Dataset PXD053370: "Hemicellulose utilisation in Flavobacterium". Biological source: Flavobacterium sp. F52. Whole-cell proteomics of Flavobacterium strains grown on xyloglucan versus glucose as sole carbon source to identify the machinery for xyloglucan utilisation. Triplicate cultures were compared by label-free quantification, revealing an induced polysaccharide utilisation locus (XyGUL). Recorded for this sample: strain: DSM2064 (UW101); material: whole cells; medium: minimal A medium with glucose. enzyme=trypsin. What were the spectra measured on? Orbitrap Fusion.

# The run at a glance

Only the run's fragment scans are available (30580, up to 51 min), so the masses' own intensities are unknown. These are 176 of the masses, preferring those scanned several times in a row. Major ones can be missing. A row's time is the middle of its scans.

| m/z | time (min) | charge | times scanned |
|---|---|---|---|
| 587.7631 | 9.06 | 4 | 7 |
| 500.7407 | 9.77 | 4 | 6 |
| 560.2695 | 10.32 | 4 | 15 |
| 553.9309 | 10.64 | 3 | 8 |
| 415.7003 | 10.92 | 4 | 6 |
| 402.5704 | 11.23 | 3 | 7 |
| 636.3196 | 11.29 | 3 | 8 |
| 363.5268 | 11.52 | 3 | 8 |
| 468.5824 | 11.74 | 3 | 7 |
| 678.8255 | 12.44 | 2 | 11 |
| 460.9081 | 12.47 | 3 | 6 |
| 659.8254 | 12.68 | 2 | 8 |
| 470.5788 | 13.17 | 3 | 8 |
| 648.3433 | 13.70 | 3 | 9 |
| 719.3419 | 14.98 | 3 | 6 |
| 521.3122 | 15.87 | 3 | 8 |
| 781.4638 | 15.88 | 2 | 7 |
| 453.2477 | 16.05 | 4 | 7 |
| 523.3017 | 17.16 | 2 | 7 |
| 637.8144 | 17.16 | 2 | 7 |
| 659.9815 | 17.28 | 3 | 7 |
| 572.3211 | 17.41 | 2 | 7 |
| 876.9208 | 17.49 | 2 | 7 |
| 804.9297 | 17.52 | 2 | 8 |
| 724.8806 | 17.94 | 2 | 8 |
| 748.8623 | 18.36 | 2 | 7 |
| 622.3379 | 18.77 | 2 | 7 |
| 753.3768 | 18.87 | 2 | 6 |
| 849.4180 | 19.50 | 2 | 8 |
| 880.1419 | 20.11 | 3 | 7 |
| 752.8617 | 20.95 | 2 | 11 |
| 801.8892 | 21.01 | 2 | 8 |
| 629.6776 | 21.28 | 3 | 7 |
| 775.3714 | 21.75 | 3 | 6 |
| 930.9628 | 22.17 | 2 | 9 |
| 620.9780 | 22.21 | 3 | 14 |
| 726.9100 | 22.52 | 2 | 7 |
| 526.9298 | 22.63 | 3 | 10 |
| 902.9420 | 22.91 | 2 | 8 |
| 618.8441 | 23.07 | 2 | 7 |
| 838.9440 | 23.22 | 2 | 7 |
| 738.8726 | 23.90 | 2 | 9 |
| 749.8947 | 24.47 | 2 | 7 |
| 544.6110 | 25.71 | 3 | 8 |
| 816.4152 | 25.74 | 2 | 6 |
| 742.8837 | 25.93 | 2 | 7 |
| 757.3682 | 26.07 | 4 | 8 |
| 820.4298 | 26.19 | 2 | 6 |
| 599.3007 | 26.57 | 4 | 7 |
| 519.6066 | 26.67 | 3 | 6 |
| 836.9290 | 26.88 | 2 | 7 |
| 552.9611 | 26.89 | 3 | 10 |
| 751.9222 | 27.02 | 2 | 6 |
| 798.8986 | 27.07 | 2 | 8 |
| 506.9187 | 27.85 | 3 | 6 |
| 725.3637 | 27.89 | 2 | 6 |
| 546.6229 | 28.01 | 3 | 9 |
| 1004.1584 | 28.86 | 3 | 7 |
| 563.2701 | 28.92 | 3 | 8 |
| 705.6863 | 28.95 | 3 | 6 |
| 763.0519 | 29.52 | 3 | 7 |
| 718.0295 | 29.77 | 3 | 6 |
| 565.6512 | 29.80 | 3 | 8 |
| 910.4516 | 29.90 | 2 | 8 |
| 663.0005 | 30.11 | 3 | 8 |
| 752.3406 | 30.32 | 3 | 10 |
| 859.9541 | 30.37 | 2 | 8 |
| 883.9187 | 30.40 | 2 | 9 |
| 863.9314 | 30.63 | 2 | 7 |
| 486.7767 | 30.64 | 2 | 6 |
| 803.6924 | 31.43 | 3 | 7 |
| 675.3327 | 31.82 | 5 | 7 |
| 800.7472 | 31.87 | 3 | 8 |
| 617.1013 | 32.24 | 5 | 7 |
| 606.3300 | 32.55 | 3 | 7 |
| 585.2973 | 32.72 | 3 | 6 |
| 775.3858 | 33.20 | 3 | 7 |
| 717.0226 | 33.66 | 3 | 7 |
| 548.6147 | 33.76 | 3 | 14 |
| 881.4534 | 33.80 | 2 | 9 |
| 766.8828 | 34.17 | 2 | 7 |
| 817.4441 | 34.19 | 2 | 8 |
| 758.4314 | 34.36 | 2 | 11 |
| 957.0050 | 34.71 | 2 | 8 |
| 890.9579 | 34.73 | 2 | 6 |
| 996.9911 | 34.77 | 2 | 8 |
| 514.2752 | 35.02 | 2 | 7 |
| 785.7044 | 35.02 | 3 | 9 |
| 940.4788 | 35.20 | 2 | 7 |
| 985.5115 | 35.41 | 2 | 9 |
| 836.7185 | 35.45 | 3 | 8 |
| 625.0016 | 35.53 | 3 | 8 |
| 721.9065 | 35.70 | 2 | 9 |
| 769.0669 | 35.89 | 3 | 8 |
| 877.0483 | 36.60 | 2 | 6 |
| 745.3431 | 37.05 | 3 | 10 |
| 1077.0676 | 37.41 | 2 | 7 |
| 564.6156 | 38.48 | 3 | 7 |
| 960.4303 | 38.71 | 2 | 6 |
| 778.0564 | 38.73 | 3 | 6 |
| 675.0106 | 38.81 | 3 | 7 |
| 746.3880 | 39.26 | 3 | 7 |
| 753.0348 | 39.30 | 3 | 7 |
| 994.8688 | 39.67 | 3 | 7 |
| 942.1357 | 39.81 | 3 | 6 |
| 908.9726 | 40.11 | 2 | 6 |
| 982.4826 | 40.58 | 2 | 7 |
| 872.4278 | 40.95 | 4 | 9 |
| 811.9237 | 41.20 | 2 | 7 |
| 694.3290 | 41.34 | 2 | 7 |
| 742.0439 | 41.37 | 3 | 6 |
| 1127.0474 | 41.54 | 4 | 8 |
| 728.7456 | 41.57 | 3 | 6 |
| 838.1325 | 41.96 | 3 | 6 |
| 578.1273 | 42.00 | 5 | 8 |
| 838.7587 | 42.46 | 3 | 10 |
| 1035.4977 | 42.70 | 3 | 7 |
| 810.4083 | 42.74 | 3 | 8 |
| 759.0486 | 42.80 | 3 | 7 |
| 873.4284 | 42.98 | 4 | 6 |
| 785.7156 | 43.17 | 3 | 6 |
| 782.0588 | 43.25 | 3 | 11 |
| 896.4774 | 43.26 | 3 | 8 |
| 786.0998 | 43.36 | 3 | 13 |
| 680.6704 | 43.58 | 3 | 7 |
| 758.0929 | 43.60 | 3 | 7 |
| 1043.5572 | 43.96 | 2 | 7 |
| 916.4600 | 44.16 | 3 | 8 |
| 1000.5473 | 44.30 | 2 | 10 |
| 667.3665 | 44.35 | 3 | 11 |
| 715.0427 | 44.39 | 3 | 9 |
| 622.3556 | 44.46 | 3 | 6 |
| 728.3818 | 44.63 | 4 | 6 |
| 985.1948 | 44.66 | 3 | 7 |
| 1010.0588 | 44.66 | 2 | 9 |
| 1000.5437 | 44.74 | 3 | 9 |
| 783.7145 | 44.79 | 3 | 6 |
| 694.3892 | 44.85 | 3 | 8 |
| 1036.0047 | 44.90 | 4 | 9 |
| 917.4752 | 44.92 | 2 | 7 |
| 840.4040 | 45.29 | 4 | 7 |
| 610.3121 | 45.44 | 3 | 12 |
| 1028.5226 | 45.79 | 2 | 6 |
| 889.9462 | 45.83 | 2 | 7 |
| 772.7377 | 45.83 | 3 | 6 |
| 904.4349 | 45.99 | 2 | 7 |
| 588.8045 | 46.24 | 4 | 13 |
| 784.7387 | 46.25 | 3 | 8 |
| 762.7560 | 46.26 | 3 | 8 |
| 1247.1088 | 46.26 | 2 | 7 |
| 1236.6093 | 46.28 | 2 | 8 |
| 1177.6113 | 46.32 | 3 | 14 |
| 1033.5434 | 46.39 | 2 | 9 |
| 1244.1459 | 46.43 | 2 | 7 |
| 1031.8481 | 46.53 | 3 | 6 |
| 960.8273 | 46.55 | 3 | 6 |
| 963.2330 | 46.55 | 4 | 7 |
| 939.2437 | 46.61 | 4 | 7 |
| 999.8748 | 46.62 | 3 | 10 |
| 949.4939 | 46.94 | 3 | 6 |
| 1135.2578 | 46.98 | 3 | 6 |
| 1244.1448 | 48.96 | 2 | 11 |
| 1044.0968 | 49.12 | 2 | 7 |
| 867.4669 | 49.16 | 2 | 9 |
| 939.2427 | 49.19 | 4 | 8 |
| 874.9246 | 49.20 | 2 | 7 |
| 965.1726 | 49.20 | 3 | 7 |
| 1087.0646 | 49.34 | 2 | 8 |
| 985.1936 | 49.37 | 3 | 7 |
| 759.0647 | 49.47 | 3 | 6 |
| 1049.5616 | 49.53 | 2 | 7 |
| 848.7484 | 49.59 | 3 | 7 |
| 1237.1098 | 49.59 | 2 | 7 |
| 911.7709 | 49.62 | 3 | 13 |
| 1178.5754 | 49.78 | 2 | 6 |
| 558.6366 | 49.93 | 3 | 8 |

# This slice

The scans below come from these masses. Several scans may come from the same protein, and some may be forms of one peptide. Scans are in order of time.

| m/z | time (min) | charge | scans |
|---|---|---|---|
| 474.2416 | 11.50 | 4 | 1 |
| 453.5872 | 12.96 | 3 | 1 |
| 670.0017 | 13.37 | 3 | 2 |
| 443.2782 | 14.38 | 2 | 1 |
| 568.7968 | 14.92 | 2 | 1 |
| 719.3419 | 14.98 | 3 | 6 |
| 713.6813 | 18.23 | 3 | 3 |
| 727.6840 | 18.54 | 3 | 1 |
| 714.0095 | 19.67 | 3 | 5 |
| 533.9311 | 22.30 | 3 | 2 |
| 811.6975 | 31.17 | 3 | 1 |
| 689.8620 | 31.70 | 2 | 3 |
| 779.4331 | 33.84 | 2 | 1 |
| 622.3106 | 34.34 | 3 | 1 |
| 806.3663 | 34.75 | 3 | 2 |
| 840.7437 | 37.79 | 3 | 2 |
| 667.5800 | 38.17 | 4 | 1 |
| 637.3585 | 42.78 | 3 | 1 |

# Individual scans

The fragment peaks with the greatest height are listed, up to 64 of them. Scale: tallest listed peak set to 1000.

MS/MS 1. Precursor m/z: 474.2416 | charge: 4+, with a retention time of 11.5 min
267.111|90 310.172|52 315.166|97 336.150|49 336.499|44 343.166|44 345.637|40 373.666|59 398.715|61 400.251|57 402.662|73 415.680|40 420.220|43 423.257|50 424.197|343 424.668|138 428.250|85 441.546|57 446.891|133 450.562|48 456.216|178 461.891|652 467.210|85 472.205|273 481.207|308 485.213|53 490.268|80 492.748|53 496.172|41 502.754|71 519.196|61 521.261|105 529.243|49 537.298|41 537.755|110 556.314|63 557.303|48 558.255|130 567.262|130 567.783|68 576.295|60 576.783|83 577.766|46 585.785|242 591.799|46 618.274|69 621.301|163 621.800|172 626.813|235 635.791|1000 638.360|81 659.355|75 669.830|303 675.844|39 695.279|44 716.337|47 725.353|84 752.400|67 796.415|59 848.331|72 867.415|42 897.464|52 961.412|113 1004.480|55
Sequence: LSNLQPAEGSTHNQNKR, 0.99
Protein: Large ribosomal subunit protein uL15 (rplO, A0A1G5J7W1, Flavobacterium anhuiense)
Fragment assignments: y12(2+) (669.83); y10(2+) (585.79); y11(2+) iso1 (621.80); y11(2+) (621.30); y12(3+) (446.89); y9(2+) (521.26); b3 (315.17); b4 (428.25); y13-NH3(2+) (725.35); y10-H2O(2+) (576.78); y5 (659.36); b5 (556.31); y6(2+) (398.72); y6 (796.42); y8(2+) (492.75); y7 (897.46)

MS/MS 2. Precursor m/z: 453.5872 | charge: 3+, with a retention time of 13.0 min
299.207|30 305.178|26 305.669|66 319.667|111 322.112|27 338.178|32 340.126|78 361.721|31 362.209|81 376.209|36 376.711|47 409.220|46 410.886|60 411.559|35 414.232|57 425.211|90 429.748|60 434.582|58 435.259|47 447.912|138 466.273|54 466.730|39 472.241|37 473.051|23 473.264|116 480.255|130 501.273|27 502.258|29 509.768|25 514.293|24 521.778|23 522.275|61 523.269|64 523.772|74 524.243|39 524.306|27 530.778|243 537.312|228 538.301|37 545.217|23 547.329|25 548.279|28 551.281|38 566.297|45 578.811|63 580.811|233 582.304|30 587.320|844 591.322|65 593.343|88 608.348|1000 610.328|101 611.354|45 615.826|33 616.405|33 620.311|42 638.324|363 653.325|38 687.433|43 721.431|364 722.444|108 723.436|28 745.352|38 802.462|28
Sequence: GKIDSHIAAYRK, 0.99
Fragment assignments: y5 (608.35); y10(2+) (587.32); y6 (721.43); b6 (638.32); y9(2+) (530.78); y4 (537.31); precursor-NH3(3+) (447.91); y8(2+) (473.26); b6(2+) (319.67); a6 (610.33); int DSH (340.13); y5-NH3 (591.32); y10-NH3(2+) (578.81); y7(2+) (429.75); y11(3+) (434.58); b4 (414.23); y3 (466.27); int SHIA (409.22); b6-H2O (620.31); b7(2+) (376.21); b3 (299.21); int DSH-H2O (322.11); y9-H2O(2+) (521.78)

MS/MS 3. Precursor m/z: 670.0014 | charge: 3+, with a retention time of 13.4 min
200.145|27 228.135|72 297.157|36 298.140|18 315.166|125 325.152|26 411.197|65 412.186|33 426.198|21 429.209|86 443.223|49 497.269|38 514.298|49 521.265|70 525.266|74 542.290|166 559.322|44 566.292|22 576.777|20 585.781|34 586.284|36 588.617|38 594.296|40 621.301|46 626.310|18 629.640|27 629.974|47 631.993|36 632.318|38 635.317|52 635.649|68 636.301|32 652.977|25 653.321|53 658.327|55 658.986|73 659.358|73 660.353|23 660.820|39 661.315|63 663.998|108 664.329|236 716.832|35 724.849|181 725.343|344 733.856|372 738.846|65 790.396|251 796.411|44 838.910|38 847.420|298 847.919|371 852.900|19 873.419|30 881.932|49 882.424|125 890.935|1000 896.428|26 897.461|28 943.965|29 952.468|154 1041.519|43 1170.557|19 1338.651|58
Compared with scan 1, the neutral mass is about 114.05 Da heavier. Recurring here: scan 1's y5, y6, y7, y9(2+), y10(2+) and y11(2+). Shifted by that mass: scan 1's b3 to 429.21 (b4 here), b4 to 542.29 (b5 here).
Sequence: NLSNLQPAEGSTHNQNKR, 0.99
Protein: Large ribosomal subunit protein uL15 (rplO, A0A1G5J7W1, Flavobacterium anhuiense)
Fragment assignments: y16(2+) (890.94); y13(2+) (733.86); y15(2+) iso1 (847.92); y13-NH3(2+) (725.34); y15(2+) (847.42); y14(2+) (790.40); precursor-NH3(3+) (664.33); y13-H2O(2+) (724.85); b5 (542.29); y16-NH3(2+) (882.42); b3 (315.17); precursor-H2O(3+) (664.00); b4 (429.21); b5-NH3 (525.27); y5 (659.36); b2 (228.14); y9(2+) (521.27); b4-H2O (411.20); y12-NH3(2+) (661.32); y12 (1338.65); b6-NH3 (653.32); a5 (514.30); y16-H2O(2+) (881.93); int SNLQ (443.22); y11(2+) (621.30); y6 (796.41); y9 (1041.52); y16(3+) (594.30); y12-H2O(2+) (660.82); y15-NH3(2+) (838.91); b3-H2O (297.16); y10(2+) iso1 (586.28); y10(2+) (585.78); b4-NH3 (412.19); y7 (897.46); int QPAE (426.20); y10-H2O(2+) (576.78); y10 (1170.56); b3-NH3 (298.14)

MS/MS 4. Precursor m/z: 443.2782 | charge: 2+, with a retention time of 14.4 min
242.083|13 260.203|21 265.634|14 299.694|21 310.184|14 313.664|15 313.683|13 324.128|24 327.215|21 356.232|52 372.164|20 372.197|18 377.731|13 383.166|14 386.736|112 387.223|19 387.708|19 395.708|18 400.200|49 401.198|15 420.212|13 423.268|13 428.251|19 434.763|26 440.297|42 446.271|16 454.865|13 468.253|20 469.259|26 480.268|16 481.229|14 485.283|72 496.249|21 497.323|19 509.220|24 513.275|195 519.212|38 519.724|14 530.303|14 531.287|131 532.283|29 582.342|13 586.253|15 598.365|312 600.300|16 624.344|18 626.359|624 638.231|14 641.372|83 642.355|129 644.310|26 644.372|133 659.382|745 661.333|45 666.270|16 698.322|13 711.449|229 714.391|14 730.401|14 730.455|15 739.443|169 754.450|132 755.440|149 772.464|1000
Sequence: ILGRGELK, 0.99
Protein: Large ribosomal subunit protein uL15 (rplO, A0A1G5J7W1, Flavobacterium anhuiense)
Fragment assignments: y7 (772.46); y6 (659.38); b6 (626.36); a6 (598.37); a7 (711.45); b7 (739.44); y7-NH3 (755.44); y7-H2O (754.45); y6-NH3 (642.36); y7(2+) (386.74); y6-H2O (641.37); b4 (440.30); precursor-NH3(2+) (434.76); int LGR (327.22); y4-H2O (428.25); b4-NH3 (423.27); y7-H2O(2+) (377.73); b6(2+) (313.68)

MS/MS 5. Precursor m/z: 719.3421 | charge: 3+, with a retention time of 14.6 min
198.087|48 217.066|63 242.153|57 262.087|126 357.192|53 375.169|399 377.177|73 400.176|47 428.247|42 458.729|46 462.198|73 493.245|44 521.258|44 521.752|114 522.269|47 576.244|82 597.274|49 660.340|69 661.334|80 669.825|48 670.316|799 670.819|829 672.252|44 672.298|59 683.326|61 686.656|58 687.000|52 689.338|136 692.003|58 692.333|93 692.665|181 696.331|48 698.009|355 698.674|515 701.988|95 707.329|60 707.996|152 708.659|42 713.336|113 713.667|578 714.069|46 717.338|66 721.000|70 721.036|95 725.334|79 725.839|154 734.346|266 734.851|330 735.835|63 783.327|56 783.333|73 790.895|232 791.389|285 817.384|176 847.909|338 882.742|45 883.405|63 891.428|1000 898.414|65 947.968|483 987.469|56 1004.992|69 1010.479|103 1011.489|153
Sequence: M[Oxidation]NLSNLQPAEGSTHN[Deamidated]QNKR, 0.50; alternatively M[Oxidation]NLSNLQPAEGSTHNQN[Deamidated]KR, 0.35; alternatively M[Oxidation]NLSNLQPAEGSTHNQ[Deamidated]NKR, 0.10
Too few site-determining ions to place the modification firmly.
Protein: Large ribosomal subunit protein uL15 (rplO, A0A1G5J7W1, Flavobacterium anhuiense)
Fragment assignments for the leading candidate: y16(2+) (891.43); y12(2+) iso1 (670.82); y12(2+) (670.32); precursor-NH3(3+) (713.67); y17(2+) (947.97); b3 (375.17); precursor-CH4SO(3+) (698.01); y15(2+) (847.91); y13(2+) iso1 (734.85); y13(2+) (734.35); y14(2+) (790.90); b7 (817.38); y13-NH3(2+) (725.84); b6 (689.34); b2 (262.09); y9(2+) (521.75); precursor-H2O(3+) (713.34); b5 (576.24); a6 (661.33); y13-H2O(2+) (725.33); b4 (462.20); y5 (660.34); y18(2+) (1004.99); b6-NH3 (672.30); b2-CH4SO (198.09); y8(2+) (493.25); int LSNL (428.25)

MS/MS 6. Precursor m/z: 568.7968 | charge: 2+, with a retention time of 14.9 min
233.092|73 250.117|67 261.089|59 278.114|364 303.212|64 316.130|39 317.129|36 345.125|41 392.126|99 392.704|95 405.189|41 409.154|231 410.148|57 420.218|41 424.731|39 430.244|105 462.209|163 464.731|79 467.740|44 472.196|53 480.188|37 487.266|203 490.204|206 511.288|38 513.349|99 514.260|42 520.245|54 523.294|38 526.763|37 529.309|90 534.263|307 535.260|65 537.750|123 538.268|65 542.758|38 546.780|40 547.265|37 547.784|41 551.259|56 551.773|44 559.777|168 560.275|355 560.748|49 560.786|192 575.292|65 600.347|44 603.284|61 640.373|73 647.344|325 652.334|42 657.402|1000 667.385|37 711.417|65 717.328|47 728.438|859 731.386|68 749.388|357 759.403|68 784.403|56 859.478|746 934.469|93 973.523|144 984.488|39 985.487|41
Sequence: YNMASGPIRK, 0.99
Fragment assignments: y6 (657.40); y7 (728.44); y8 (859.48); b2 (278.11); precursor-NH3(2+) (560.28); b3 (409.15); y9(2+) (487.27); y9 (973.52); y8(2+) (430.24); y4 (513.35); b3-NH3 (392.13); y6-NH3 (640.37); a2 (250.12); y7-NH3 (711.42); y2 (303.21); b2-NH3 (261.09); b4 (480.19); int NMA (317.13)

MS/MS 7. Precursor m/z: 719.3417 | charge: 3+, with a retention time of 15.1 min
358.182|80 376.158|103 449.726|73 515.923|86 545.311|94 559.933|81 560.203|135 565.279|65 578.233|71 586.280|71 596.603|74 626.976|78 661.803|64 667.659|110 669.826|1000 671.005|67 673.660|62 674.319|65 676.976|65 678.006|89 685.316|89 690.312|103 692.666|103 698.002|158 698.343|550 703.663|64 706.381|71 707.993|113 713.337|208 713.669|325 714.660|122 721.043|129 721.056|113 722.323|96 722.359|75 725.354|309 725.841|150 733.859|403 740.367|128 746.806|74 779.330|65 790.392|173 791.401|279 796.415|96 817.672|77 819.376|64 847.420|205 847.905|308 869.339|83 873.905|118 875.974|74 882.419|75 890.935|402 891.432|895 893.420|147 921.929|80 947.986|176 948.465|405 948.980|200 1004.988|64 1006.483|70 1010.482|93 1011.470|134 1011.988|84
Against scan 3, the neutral mass is about 148.02 Da heavier. Recurring here: scan 3's y6, y13(2+), y14(2+), y15(2+) and y16(2+). Moved by the same mass: that scan's b2 to 376.16 (b3 here), b5 to 690.31 (b6 here).
Sequence: M[Oxidation]N[Deamidated]LSNLQPAEGSTHNQNKR, 0.85
Protein: Large ribosomal subunit protein uL15 (rplO, A0A1G5J7W1, Flavobacterium anhuiense)
Fragment assignments: y12(2+) (669.83); y13(2+) (733.86); y16(2+) (890.94); precursor-NH3(3+) (713.67); y13-NH3(2+) (725.35); precursor-H2O(3+) (713.34); y15(2+) (847.42); y14(2+) (790.39); b5-NH3 (560.20); b3 (376.16); b6 (690.31); y6 (796.42); y4 (545.31); y16-NH3(2+) (882.42); y18(2+) (1004.99)

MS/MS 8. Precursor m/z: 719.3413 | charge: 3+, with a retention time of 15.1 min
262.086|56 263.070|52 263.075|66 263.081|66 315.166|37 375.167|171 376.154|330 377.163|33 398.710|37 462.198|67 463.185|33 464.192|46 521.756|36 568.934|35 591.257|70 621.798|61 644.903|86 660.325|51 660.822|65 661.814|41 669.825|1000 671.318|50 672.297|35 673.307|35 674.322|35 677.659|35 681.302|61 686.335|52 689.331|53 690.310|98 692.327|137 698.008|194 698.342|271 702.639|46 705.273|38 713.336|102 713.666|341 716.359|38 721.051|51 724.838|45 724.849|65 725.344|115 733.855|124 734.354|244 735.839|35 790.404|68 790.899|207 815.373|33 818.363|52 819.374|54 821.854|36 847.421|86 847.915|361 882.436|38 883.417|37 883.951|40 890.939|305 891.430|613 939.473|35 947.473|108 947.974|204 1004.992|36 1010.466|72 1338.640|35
Sequence: M[Oxidation]NLSN[Deamidated]LQPAEGSTHNQNKR, 0.40; alternatively M[Oxidation]N[Deamidated]LSNLQPAEGSTHNQNKR, 0.35; alternatively M[Oxidation]NLSNLQ[Deamidated]PAEGSTHNQNKR, 0.10
Too few site-determining ions to place the modification firmly.
Protein: Large ribosomal subunit protein uL15 (rplO, A0A1G5J7W1, Flavobacterium anhuiense)
Fragment assignments for the leading candidate: y12(2+) (669.83); y16(2+) (891.43); y15(2+) (847.92); precursor-NH3(3+) (713.67); precursor-CH4SO(3+) iso1 (698.34); y17(2+) (947.97); precursor-CH4SO(3+) (698.01); b3 (375.17); y13(2+) (733.86); y13-NH3(2+) (725.34); precursor-H2O(3+) (713.34); b6 (690.31); y14(2+) (790.40); b4 (462.20); y12-H2O(2+) (660.82); y13-H2O(2+) (724.85); b2 (262.09); b7 (818.36); y16-H2O(2+) (882.44); int NLS (315.17); y6(2+) (398.71); y18(2+) (1004.99); y17-NH3(2+) (939.47); b6-H2O (672.30); y12 (1338.64)

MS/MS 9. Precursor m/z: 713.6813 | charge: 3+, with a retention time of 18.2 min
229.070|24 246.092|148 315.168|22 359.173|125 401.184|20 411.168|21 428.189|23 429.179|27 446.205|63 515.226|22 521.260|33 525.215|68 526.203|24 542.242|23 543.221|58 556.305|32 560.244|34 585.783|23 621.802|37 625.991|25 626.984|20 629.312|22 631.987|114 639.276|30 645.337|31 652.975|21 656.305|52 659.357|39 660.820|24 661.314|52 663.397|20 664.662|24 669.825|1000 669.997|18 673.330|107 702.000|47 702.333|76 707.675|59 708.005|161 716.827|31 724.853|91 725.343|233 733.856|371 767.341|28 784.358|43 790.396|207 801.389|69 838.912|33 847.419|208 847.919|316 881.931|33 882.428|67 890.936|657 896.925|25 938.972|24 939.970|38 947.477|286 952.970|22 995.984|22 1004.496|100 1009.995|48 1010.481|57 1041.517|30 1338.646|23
Against scan 3, the neutral mass is about 131.04 Da heavier. The peaks in common include that scan's y9, y9(2+), y10(2+), y12, y13(2+), y14(2+), y15(2+) and y16(2+). Shifted by that mass: that scan's b2 to 359.17 (b3 here), b3 to 446.21 (b4 here), b4 to 560.24 (b5 here), b5 to 673.33 (b6 here).
Sequence: MNLSNLQPAEGSTHNQNKR, 0.99
Protein: Large ribosomal subunit protein uL15 (rplO, A0A1G5J7W1, Flavobacterium anhuiense)
Fragment assignments: y12(2+) (669.83); y16(2+) (890.94); y13(2+) (733.86); y15(2+) iso1 (847.92); y17(2+) (947.48); y13-NH3(2+) (725.34); y15(2+) (847.42); y14(2+) (790.40); precursor-NH3(3+) (708.01); b2 (246.09); b3 (359.17); y17(3+) (631.99); b6 (673.33); y18(2+) (1004.50); y13-H2O(2+) (724.85); b7 (801.39); y16-NH3(2+) (882.43); b4 (446.21); precursor-H2O(3+) (707.68); b5-NH3 (543.22); b6-NH3 (656.31); y12-NH3(2+) (661.31); b7-NH3 (784.36); y5 (659.36); b5 (560.24); y15-NH3(2+) (838.91); y16-H2O(2+) (881.93); y9(2+) (521.26); a6 (645.34); y9 (1041.52); b4-NH3 (429.18); y12-H2O(2+) (660.82); y17-NH3(2+) (938.97); y12 (1338.65); b5-H2O (542.24); y10(2+) (585.78); y18-NH3(2+) (995.98); int NLS (315.17); y18(3+) (670.00)

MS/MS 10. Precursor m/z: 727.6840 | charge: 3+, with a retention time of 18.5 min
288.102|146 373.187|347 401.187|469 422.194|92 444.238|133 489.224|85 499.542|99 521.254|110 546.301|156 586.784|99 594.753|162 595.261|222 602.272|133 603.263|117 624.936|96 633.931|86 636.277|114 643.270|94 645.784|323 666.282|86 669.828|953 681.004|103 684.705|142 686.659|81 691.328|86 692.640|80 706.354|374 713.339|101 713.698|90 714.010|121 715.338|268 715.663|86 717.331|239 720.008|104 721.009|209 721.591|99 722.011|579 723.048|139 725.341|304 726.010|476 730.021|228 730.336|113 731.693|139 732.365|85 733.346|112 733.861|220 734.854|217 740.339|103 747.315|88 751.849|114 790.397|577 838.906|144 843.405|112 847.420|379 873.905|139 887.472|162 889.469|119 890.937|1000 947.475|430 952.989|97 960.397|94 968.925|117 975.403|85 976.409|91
Against scan 9, this peptide measures about 42.01 Da heavier. The peaks in common include scan 9's y9(2+), y12(2+), y13(2+), y14(2+), y15(2+), y16(2+) and y17(2+). Moved by the same mass: scan 9's b2 to 288.10, b3 to 401.19, b6 to 715.34, b7 to 843.41.
Sequence: [Acetyl]-MNLSNLQPAEGSTHNQNKR, 0.90
Protein: Large ribosomal subunit protein uL15 (rplO, A0A1G5J7W1, Flavobacterium anhuiense)
Fragment assignments: y16(2+) (890.94); y12(2+) (669.83); precursor-NH3(3+) (722.01); y14(2+) (790.40); b3 (401.19); y17(2+) (947.48); y15(2+) (847.42); a3 (373.19); y13-NH3(2+) (725.34); b6 (715.34); y13(2+) (733.86); b2 (288.10); y15-NH3(2+) (838.91); b16-H2O(2+) (873.91); b7 (843.41); y9(2+) (521.25)

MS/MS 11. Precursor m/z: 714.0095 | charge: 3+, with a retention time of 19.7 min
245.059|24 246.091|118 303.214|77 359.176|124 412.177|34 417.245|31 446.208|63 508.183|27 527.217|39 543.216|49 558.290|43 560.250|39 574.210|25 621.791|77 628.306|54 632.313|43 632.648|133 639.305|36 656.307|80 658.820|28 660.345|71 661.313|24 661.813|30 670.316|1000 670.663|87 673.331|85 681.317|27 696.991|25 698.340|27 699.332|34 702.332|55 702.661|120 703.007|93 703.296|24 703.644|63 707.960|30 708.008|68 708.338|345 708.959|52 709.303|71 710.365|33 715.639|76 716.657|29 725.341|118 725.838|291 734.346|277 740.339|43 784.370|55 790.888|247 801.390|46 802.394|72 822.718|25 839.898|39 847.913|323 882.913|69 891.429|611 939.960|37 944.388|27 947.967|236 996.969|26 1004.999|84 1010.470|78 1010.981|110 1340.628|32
Compared with scan 9, the neutral mass is about 0.98 Da heavier. Recurring here: scan 9's b2, b3, b4, b5, b6 and b7. Moved by the same mass, divided by the ion's charge: scan 9's y5 to 660.35, y12(2+) to 670.32, y13(2+) to 734.35, y14(2+) to 790.89, y15(2+) to 847.91.
Sequence: MNLSNLQPAEGSTHNQN[Deamidated]KR, 0.75; alternatively MNLSNLQPAEGSTHN[Deamidated]QNKR, 0.15
Too few site-determining ions to place the modification firmly.
Protein: Large ribosomal subunit protein uL15 (rplO, A0A1G5J7W1, Flavobacterium anhuiense)
Fragment assignments for the leading candidate: y12(2+) (670.32); y16(2+) (891.43); precursor-NH3(3+) (708.34); y15(2+) (847.91); y13-NH3(2+) (725.84); y13(2+) (734.35); y14(2+) (790.89); y17(2+) (947.97); b3 (359.18); b2 (246.09); y13-H2O(2+) (725.34); b6 (673.33); y18(2+) (1005.00); b6-NH3 (656.31); y2 (303.21); y11(2+) (621.79); y5 (660.35); y16-NH3(2+) (882.91); precursor-H2O(3+) (708.01); b4 (446.21); b7-NH3 (784.37); b5-NH3 (543.22); b7 (801.39); y17(3+) (632.31); b5 (560.25); y12-NH3(2+) (661.81); y12-H2O(2+) (661.31)

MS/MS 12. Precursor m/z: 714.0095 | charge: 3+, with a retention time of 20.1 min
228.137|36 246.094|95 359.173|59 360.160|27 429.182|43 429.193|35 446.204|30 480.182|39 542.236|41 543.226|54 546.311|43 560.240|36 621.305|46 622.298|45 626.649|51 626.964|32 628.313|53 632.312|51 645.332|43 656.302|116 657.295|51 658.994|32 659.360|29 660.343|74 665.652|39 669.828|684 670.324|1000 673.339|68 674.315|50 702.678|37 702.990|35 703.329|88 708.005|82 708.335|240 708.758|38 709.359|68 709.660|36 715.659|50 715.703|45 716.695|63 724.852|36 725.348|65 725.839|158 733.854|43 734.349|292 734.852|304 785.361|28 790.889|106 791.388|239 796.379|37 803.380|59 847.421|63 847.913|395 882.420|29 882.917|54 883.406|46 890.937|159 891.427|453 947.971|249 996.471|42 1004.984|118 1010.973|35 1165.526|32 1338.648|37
Relative to scan 9, the neutral mass is about 0.98 Da heavier. Shared peaks include scan 9's b2, b3, b4, b5, b6, y5, y12 and y12(2+). Moved by the same mass, divided by the ion's charge: scan 9's y13(2+) to 734.35, y14(2+) to 790.89, y15(2+) to 847.91, y16(2+) to 891.43, y17(2+) to 947.97.
Sequence: MNLSNLQ[Deamidated]PAEGSTHNQNKR, 0.85
Protein: Large ribosomal subunit protein uL15 (rplO, A0A1G5J7W1, Flavobacterium anhuiense)
Fragment assignments: y12(2+) iso1 (670.32); y12(2+) (669.83); y16(2+) (891.43); y15(2+) (847.91); y13(2+) iso1 (734.85); y13(2+) (734.35); y17(2+) (947.97); precursor-NH3(3+) (708.34); y13-NH3(2+) (725.84); y18(2+) (1004.98); b6-NH3 (656.30); y14(2+) (790.89); b2 (246.09); precursor-H2O(3+) (708.01); b6 (673.34); y13-H2O(2+) (725.35); b3 (359.17); y16-NH3(2+) (882.92); b5-NH3 (543.23); y17(3+) (632.31); y11(2+) (621.31); b4-NH3 (429.18); y18-NH3(2+) (996.47); b5-H2O (542.24); y12 (1338.65); b5 (560.24); b4 (446.20); y5 (659.36); y16-H2O(2+) (882.42)

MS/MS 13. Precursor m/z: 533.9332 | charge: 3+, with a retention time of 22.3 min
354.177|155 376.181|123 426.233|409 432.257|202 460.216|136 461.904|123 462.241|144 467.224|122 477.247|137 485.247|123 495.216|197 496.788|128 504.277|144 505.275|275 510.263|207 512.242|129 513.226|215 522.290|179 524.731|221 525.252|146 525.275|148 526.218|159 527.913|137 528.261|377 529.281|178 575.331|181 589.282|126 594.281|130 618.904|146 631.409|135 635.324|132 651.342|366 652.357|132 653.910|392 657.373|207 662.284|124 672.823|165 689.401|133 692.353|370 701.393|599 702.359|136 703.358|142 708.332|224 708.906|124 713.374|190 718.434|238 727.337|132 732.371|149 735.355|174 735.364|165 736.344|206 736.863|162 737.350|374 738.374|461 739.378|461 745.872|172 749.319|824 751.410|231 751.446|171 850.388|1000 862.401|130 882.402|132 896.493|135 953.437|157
Sequence: SENRFDLSFKNDK, 0.90
Fragment assignments: b6 (749.32); y6 (738.37); y7(2+) (426.23); y11(2+) (692.35); y5 (651.34); y11(3+) iso1 (462.24); y4 (504.28); int SFKN (477.25); y10(2+) (635.32); b12(2+) (727.34); b7 (862.40); y3 (376.18); y11(3+) (461.90)

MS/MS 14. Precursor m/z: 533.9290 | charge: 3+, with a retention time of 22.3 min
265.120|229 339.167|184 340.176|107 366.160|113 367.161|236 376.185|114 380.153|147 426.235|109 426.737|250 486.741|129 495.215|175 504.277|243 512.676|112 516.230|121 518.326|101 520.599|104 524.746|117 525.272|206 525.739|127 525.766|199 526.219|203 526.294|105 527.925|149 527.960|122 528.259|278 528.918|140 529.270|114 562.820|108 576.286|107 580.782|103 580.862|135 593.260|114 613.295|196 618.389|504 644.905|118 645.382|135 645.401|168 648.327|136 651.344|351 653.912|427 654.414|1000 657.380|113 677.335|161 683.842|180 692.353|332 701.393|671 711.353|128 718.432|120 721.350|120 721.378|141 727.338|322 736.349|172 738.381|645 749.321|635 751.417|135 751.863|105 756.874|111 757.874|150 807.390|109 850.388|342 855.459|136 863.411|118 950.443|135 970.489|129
The same precursor as scan 13 and at about the same time. The peaks in common include that scan's b6, b12(2+), y3, y4, y5, y6, y7(2+) and y11(2+).
Sequence: SENRFDLSFKNDK, 0.99
Fragment assignments: y6 (738.38); b6 (749.32); y5 (651.34); y11(2+) (692.35); b12(2+) (727.34); precursor-NH3(3+) (528.26); y4 (504.28); y11-NH3(2+) (683.84); precursor-H2O(3+) (527.93); y6-NH3 (721.35); y3 (376.19); b6-H2O(2+) (366.16); y12(2+) (756.87); y7(2+) (426.24)

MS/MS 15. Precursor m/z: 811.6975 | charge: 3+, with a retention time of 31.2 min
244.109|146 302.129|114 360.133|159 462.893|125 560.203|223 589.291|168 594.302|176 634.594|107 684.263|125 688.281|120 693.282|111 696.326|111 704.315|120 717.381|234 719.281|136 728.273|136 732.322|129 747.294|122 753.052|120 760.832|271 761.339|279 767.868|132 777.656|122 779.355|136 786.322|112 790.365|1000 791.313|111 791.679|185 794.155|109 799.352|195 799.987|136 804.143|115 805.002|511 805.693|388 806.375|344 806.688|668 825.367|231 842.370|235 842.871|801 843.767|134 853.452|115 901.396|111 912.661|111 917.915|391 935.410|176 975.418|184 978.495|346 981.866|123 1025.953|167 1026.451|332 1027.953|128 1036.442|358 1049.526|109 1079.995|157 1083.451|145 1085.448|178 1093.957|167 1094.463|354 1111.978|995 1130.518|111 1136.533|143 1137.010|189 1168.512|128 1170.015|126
Sequence: PLGDTDWNGSGM[Oxidation]HANFSNEVLR, 0.90
Fragment assignments: precursor-CH4SO(3+) (790.37); y20(2+) (1111.98); y16(2+) (917.92); precursor-H2O(3+) (805.69); y8 (978.50); y18(2+) iso1 (1026.45); y6 (717.38); y17(2+) (975.42); y18(2+) (1025.95); y19(2+) (1083.45); b14-H2O(2+) (719.28); y14(2+) (767.87); y21(2+) (1168.51); b13-NH3(2+) (684.26); y9 (1049.53)

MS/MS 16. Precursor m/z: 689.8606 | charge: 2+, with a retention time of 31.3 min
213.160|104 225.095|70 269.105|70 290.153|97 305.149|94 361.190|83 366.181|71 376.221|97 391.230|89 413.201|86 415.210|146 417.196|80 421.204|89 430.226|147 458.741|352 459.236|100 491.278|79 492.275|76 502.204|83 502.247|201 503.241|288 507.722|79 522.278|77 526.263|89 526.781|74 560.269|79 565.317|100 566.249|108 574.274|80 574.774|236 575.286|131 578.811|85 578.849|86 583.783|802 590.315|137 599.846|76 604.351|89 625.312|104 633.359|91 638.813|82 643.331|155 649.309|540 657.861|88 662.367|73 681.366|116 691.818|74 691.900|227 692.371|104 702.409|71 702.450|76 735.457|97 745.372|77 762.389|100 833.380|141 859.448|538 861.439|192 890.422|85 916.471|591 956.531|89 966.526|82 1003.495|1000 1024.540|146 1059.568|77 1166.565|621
Sequence: LVYSGPIFSHMK, 0.99
Fragment assignments: y9 (1003.50); y10(2+) (583.78); y10 (1166.57); y8 (916.47); y5 (649.31); y7 (859.45); y8(2+) (458.74); y10-H2O(2+) (574.77); y4 (502.25); y7(2+) (430.23); y3 (415.21); b2 (213.16); y6 (762.39); b3 (376.22); y6-NH3 (745.37); int SH (225.10); int HM (269.11)

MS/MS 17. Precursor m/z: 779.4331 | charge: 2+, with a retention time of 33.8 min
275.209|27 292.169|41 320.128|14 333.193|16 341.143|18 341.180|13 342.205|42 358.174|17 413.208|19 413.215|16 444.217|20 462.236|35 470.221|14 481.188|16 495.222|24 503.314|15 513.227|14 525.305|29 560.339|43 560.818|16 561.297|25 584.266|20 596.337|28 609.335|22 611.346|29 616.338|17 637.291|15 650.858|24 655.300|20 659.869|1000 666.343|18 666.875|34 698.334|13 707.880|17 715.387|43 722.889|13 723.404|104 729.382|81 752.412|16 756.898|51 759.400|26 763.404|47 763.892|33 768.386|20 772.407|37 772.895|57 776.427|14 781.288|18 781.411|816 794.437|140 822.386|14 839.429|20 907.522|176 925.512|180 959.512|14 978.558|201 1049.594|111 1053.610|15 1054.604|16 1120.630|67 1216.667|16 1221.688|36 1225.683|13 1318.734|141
Sequence: IDIYKPAPVVEWK, 0.90
Fragment assignments: y8 (925.51); b3 (342.21); y3 (462.24); y4 (561.30); y3-H2O (444.22); b5-NH3 (616.34); y10 (1216.67); y2 (333.19); y9 (1053.61); y12(2+) (722.89); b11 (1225.68)

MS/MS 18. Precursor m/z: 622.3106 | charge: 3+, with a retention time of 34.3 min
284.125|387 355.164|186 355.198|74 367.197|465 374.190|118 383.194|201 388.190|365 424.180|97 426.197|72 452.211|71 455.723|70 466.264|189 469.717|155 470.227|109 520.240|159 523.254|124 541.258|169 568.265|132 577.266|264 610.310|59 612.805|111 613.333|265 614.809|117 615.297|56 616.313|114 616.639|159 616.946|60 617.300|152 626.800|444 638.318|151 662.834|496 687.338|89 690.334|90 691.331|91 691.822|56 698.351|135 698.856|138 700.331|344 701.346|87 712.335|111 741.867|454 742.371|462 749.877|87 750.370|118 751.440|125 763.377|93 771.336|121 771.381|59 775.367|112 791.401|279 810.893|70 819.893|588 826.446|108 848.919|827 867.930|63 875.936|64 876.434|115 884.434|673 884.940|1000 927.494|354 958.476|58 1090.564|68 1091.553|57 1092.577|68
Sequence: PADVSAPHYTNVFVYGK, 0.99
Fragment assignments: y16(2+) iso1 (884.94); y15(2+) (848.92); y16(2+) (884.43); y11(2+) (662.83); y3 (367.20); y13(2+) iso1 (742.37); y13(2+) (741.87); b12(2+) (626.80); b3 (284.13); b8(2+) (388.19); y8 (927.49); b13(2+) (700.33); y14(2+) (791.40); y5 (613.33); b11(2+) (577.27); b4 (383.19); y4 (466.26); b6 (541.26); b10(2+) (520.24); precursor-NH3(3+) (616.64); b9(2+) (469.72); b7 (638.32); y12(2+) iso1 (698.86); y12(2+) (698.35); b11-H2O(2+) (568.27); b6-H2O (523.25); y16-NH3(2+) iso1 (876.43); precursor-H2O(3+) (616.31); b8 (775.37); int PHYTNV (712.34); b5 (470.23); y7 (826.45); b13-H2O(2+) (691.33); b14(2+) (749.88); a4 (355.20); b5-H2O (452.21); y9 (1090.56); y16-NH3(2+) (875.94); b13-NH3(2+) (691.82)

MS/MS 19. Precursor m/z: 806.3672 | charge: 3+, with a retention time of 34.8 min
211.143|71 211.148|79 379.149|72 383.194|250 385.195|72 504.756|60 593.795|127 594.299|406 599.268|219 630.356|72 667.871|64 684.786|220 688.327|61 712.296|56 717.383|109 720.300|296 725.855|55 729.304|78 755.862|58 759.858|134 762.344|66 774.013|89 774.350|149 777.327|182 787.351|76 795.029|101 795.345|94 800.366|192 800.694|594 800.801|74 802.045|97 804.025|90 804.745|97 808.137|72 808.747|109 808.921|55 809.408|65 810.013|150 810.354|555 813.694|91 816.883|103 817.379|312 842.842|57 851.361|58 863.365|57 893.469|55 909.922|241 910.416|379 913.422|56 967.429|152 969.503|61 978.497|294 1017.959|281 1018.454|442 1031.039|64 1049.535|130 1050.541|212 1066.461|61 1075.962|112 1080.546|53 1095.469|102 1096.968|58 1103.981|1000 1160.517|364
Compared with scan 15, this peptide measures about 15.99 Da lighter. The peaks in common include that scan's y6, y8 and y9. Moved by the same mass, divided by the ion's charge: that scan's y14(2+) to 759.86, y16(2+) to 909.92, y17(2+) to 967.43, y18(2+) to 1017.96, y20(2+) to 1103.98.
Sequence: PLGDTDWNGSGMHANFSNEVLR, 0.99
Fragment assignments: y20(2+) (1103.98); precursor-NH3(3+) (800.69); y18(2+) iso1 (1018.45); y16(2+) iso1 (910.42); y21(2+) (1160.52); b14(2+) (720.30); y8 (978.50); y18(2+) (1017.96); b4 (383.19); y16(2+) (909.92); b13(2+) (684.79); b6 (599.27); precursor-H2O(3+) (800.37); b15(2+) (777.33); y17(2+) (967.43); y21(3+) iso1 (774.35); y14(2+) (759.86); y9 (1049.54); y10(2+) (593.80); y6 (717.38); y15(2+) (816.88); y20-NH3(2+) (1095.47); y21(3+) (774.01); y5 (630.36); b2 (211.14); y19-H2O(2+) (1066.46)

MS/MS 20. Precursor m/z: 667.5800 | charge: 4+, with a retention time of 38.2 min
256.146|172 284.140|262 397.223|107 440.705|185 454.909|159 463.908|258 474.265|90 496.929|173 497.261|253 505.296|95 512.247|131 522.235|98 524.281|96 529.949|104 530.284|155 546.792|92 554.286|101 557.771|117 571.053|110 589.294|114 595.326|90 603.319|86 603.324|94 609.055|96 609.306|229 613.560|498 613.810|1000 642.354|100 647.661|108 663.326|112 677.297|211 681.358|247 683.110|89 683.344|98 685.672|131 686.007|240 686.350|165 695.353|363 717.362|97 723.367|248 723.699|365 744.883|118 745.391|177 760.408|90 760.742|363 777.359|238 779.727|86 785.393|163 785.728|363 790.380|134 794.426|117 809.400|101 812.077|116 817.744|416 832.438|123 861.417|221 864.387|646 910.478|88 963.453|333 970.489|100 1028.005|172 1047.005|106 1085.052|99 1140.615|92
Sequence: DTPWLN[Deamidated]GKHTIFGHVVSGMDNVNK, 0.85
Fragment assignments: y22(4+) iso1 (613.81); y8 (864.39); y22(4+) (613.56); y22(3+) (817.74); y20(3+) iso1 (723.70); y21(3+) iso1 (785.73); y9 (963.45); y20(3+) (723.37); y19(3+) iso1 (686.01); y7 (777.36); y19(2+) (1028.01); y21(3+) (785.39); int PWLN[Deamidated] (512.25); y19(3+) (685.67); y5 (589.29); precursor-NH3(4+) (663.33); int PWL (397.22); y15(2+) (809.40); y18(2+) (970.49); y4 (474.27)

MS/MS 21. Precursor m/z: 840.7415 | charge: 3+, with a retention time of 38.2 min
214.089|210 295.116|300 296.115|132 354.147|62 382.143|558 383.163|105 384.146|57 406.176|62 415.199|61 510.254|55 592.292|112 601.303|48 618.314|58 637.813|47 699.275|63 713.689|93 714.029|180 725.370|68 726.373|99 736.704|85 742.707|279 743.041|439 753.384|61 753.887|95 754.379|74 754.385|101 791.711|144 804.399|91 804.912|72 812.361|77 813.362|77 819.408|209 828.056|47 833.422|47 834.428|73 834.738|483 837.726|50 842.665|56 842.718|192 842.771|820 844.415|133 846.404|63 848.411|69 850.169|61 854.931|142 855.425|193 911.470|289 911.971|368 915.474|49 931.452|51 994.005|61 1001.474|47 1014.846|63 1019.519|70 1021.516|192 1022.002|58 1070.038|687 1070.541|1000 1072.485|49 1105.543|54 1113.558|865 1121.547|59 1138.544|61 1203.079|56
Sequence: FM[Oxidation]SPGYLTTGPGIYWSKDENLK, 0.98
Protein: DUF3078 domain containing protein (NU08_0769, A0A444W2J4, Flavobacterium anhuiense)
Fragment assignments: y19(2+) iso1 (1070.54); y20(2+) (1113.56); y19(2+) (1070.04); b3 (382.14); precursor-H2O(3+) (834.74); y20(3+) iso1 (743.04); y16(2+) iso1 (911.97); b2 (295.12); y16(2+) (911.47); y20(3+) (742.71); precursor-CH4SO(3+) (819.41); y15(2+) iso1 (855.43); y18(2+) (1021.52); y15(2+) (854.93); y13(2+) iso1 (754.39); y13(2+) (753.89); y14(2+) (804.40); b7 iso1 (813.36); b7 (812.36); y8 (1019.52); y12(2+) (725.37); b6 (699.28); y15-NH3(2+) (846.40); a3 (354.15); b4-CH4SO (415.20); y5 (618.31); y8(2+) (510.25); y7 (833.42)

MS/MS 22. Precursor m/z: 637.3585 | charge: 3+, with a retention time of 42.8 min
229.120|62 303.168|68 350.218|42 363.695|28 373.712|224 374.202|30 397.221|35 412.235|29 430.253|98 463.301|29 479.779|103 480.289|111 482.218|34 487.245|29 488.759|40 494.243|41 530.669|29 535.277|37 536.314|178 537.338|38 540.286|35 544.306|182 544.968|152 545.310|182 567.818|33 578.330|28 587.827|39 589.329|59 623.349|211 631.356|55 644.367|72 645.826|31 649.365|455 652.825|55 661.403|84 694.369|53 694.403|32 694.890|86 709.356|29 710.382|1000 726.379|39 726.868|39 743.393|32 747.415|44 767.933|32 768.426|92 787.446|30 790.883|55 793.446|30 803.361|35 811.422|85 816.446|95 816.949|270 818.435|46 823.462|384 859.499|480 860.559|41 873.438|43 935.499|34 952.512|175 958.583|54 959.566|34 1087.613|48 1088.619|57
Sequence: IHVIDAPIVEISSTFIR, 0.99
Protein: Probable nicotinate-nucleotide adenylyltransferase (nadD, A0ABY0LD74, Flavobacterium anhuiense)
Fragment assignments: y6 (710.38); b8 (859.50); b6 (649.37); y7 (823.46); b7(2+) (373.71); y5 (623.35); b10(2+) (544.31); y4 (536.31); y8 (952.51); b8(2+) (430.25); b12(2+) (644.37); y5-H2O(2+) (303.17); int ID (229.12); b10 iso1 (1088.62); y11(2+) (631.36); b10 (1087.61); b3 (350.22); y7(2+) (412.24); b4 (463.30); b5 (578.33)

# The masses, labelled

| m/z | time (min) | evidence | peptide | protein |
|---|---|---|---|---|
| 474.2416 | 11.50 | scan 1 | LSNLQPAEGSTHNQNKR | rplO |
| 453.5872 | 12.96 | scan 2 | GKIDSHIAAYRK | - |
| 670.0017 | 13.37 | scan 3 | NLSNLQPAEGSTHNQNKR | rplO |
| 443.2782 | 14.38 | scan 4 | ILGRGELK | rplO |
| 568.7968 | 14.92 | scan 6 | YNMASGPIRK | - |
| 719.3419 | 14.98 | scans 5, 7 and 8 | M[Oxidation]N[Deamidated]LSNLQPAEGSTHNQNKR | rplO |
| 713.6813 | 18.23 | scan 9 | MNLSNLQPAEGSTHNQNKR | rplO |
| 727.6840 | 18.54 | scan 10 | [Acetyl]-MNLSNLQPAEGSTHNQNKR | rplO |
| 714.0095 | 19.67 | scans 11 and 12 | MNLSNLQ[Deamidated]PAEGSTHNQNKR | rplO |
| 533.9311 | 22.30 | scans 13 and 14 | SENRFDLSFKNDK | - |
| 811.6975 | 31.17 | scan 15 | PLGDTDWNGSGM[Oxidation]HANFSNEVLR | - |
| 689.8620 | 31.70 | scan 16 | LVYSGPIFSHMK | - |
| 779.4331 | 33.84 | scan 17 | IDIYKPAPVVEWK | - |
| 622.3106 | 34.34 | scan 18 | PADVSAPHYTNVFVYGK | - |
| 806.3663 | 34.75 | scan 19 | PLGDTDWNGSGMHANFSNEVLR | - |
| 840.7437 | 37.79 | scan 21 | FM[Oxidation]SPGYLTTGPGIYWSKDENLK | DUF3078 domain containing protein (A0A444W2J4) |
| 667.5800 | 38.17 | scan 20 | DTPWLN[Deamidated]GKHTIFGHVVSGMDNVNK | - |
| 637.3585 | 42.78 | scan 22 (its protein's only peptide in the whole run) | IHVIDAPIVEISSTFIR | nadD (rests on one peptide) |

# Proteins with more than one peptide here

- Scans 1, 3, 4, 5, 7, 8, 9, 10, 11 and 12: 4 peptides of Large ribosomal subunit protein uL15 (rplO, A0A1G5J7W1, Flavobacterium anhuiense). These scans cover residues 1-19 and 115-122 of its 150 residues.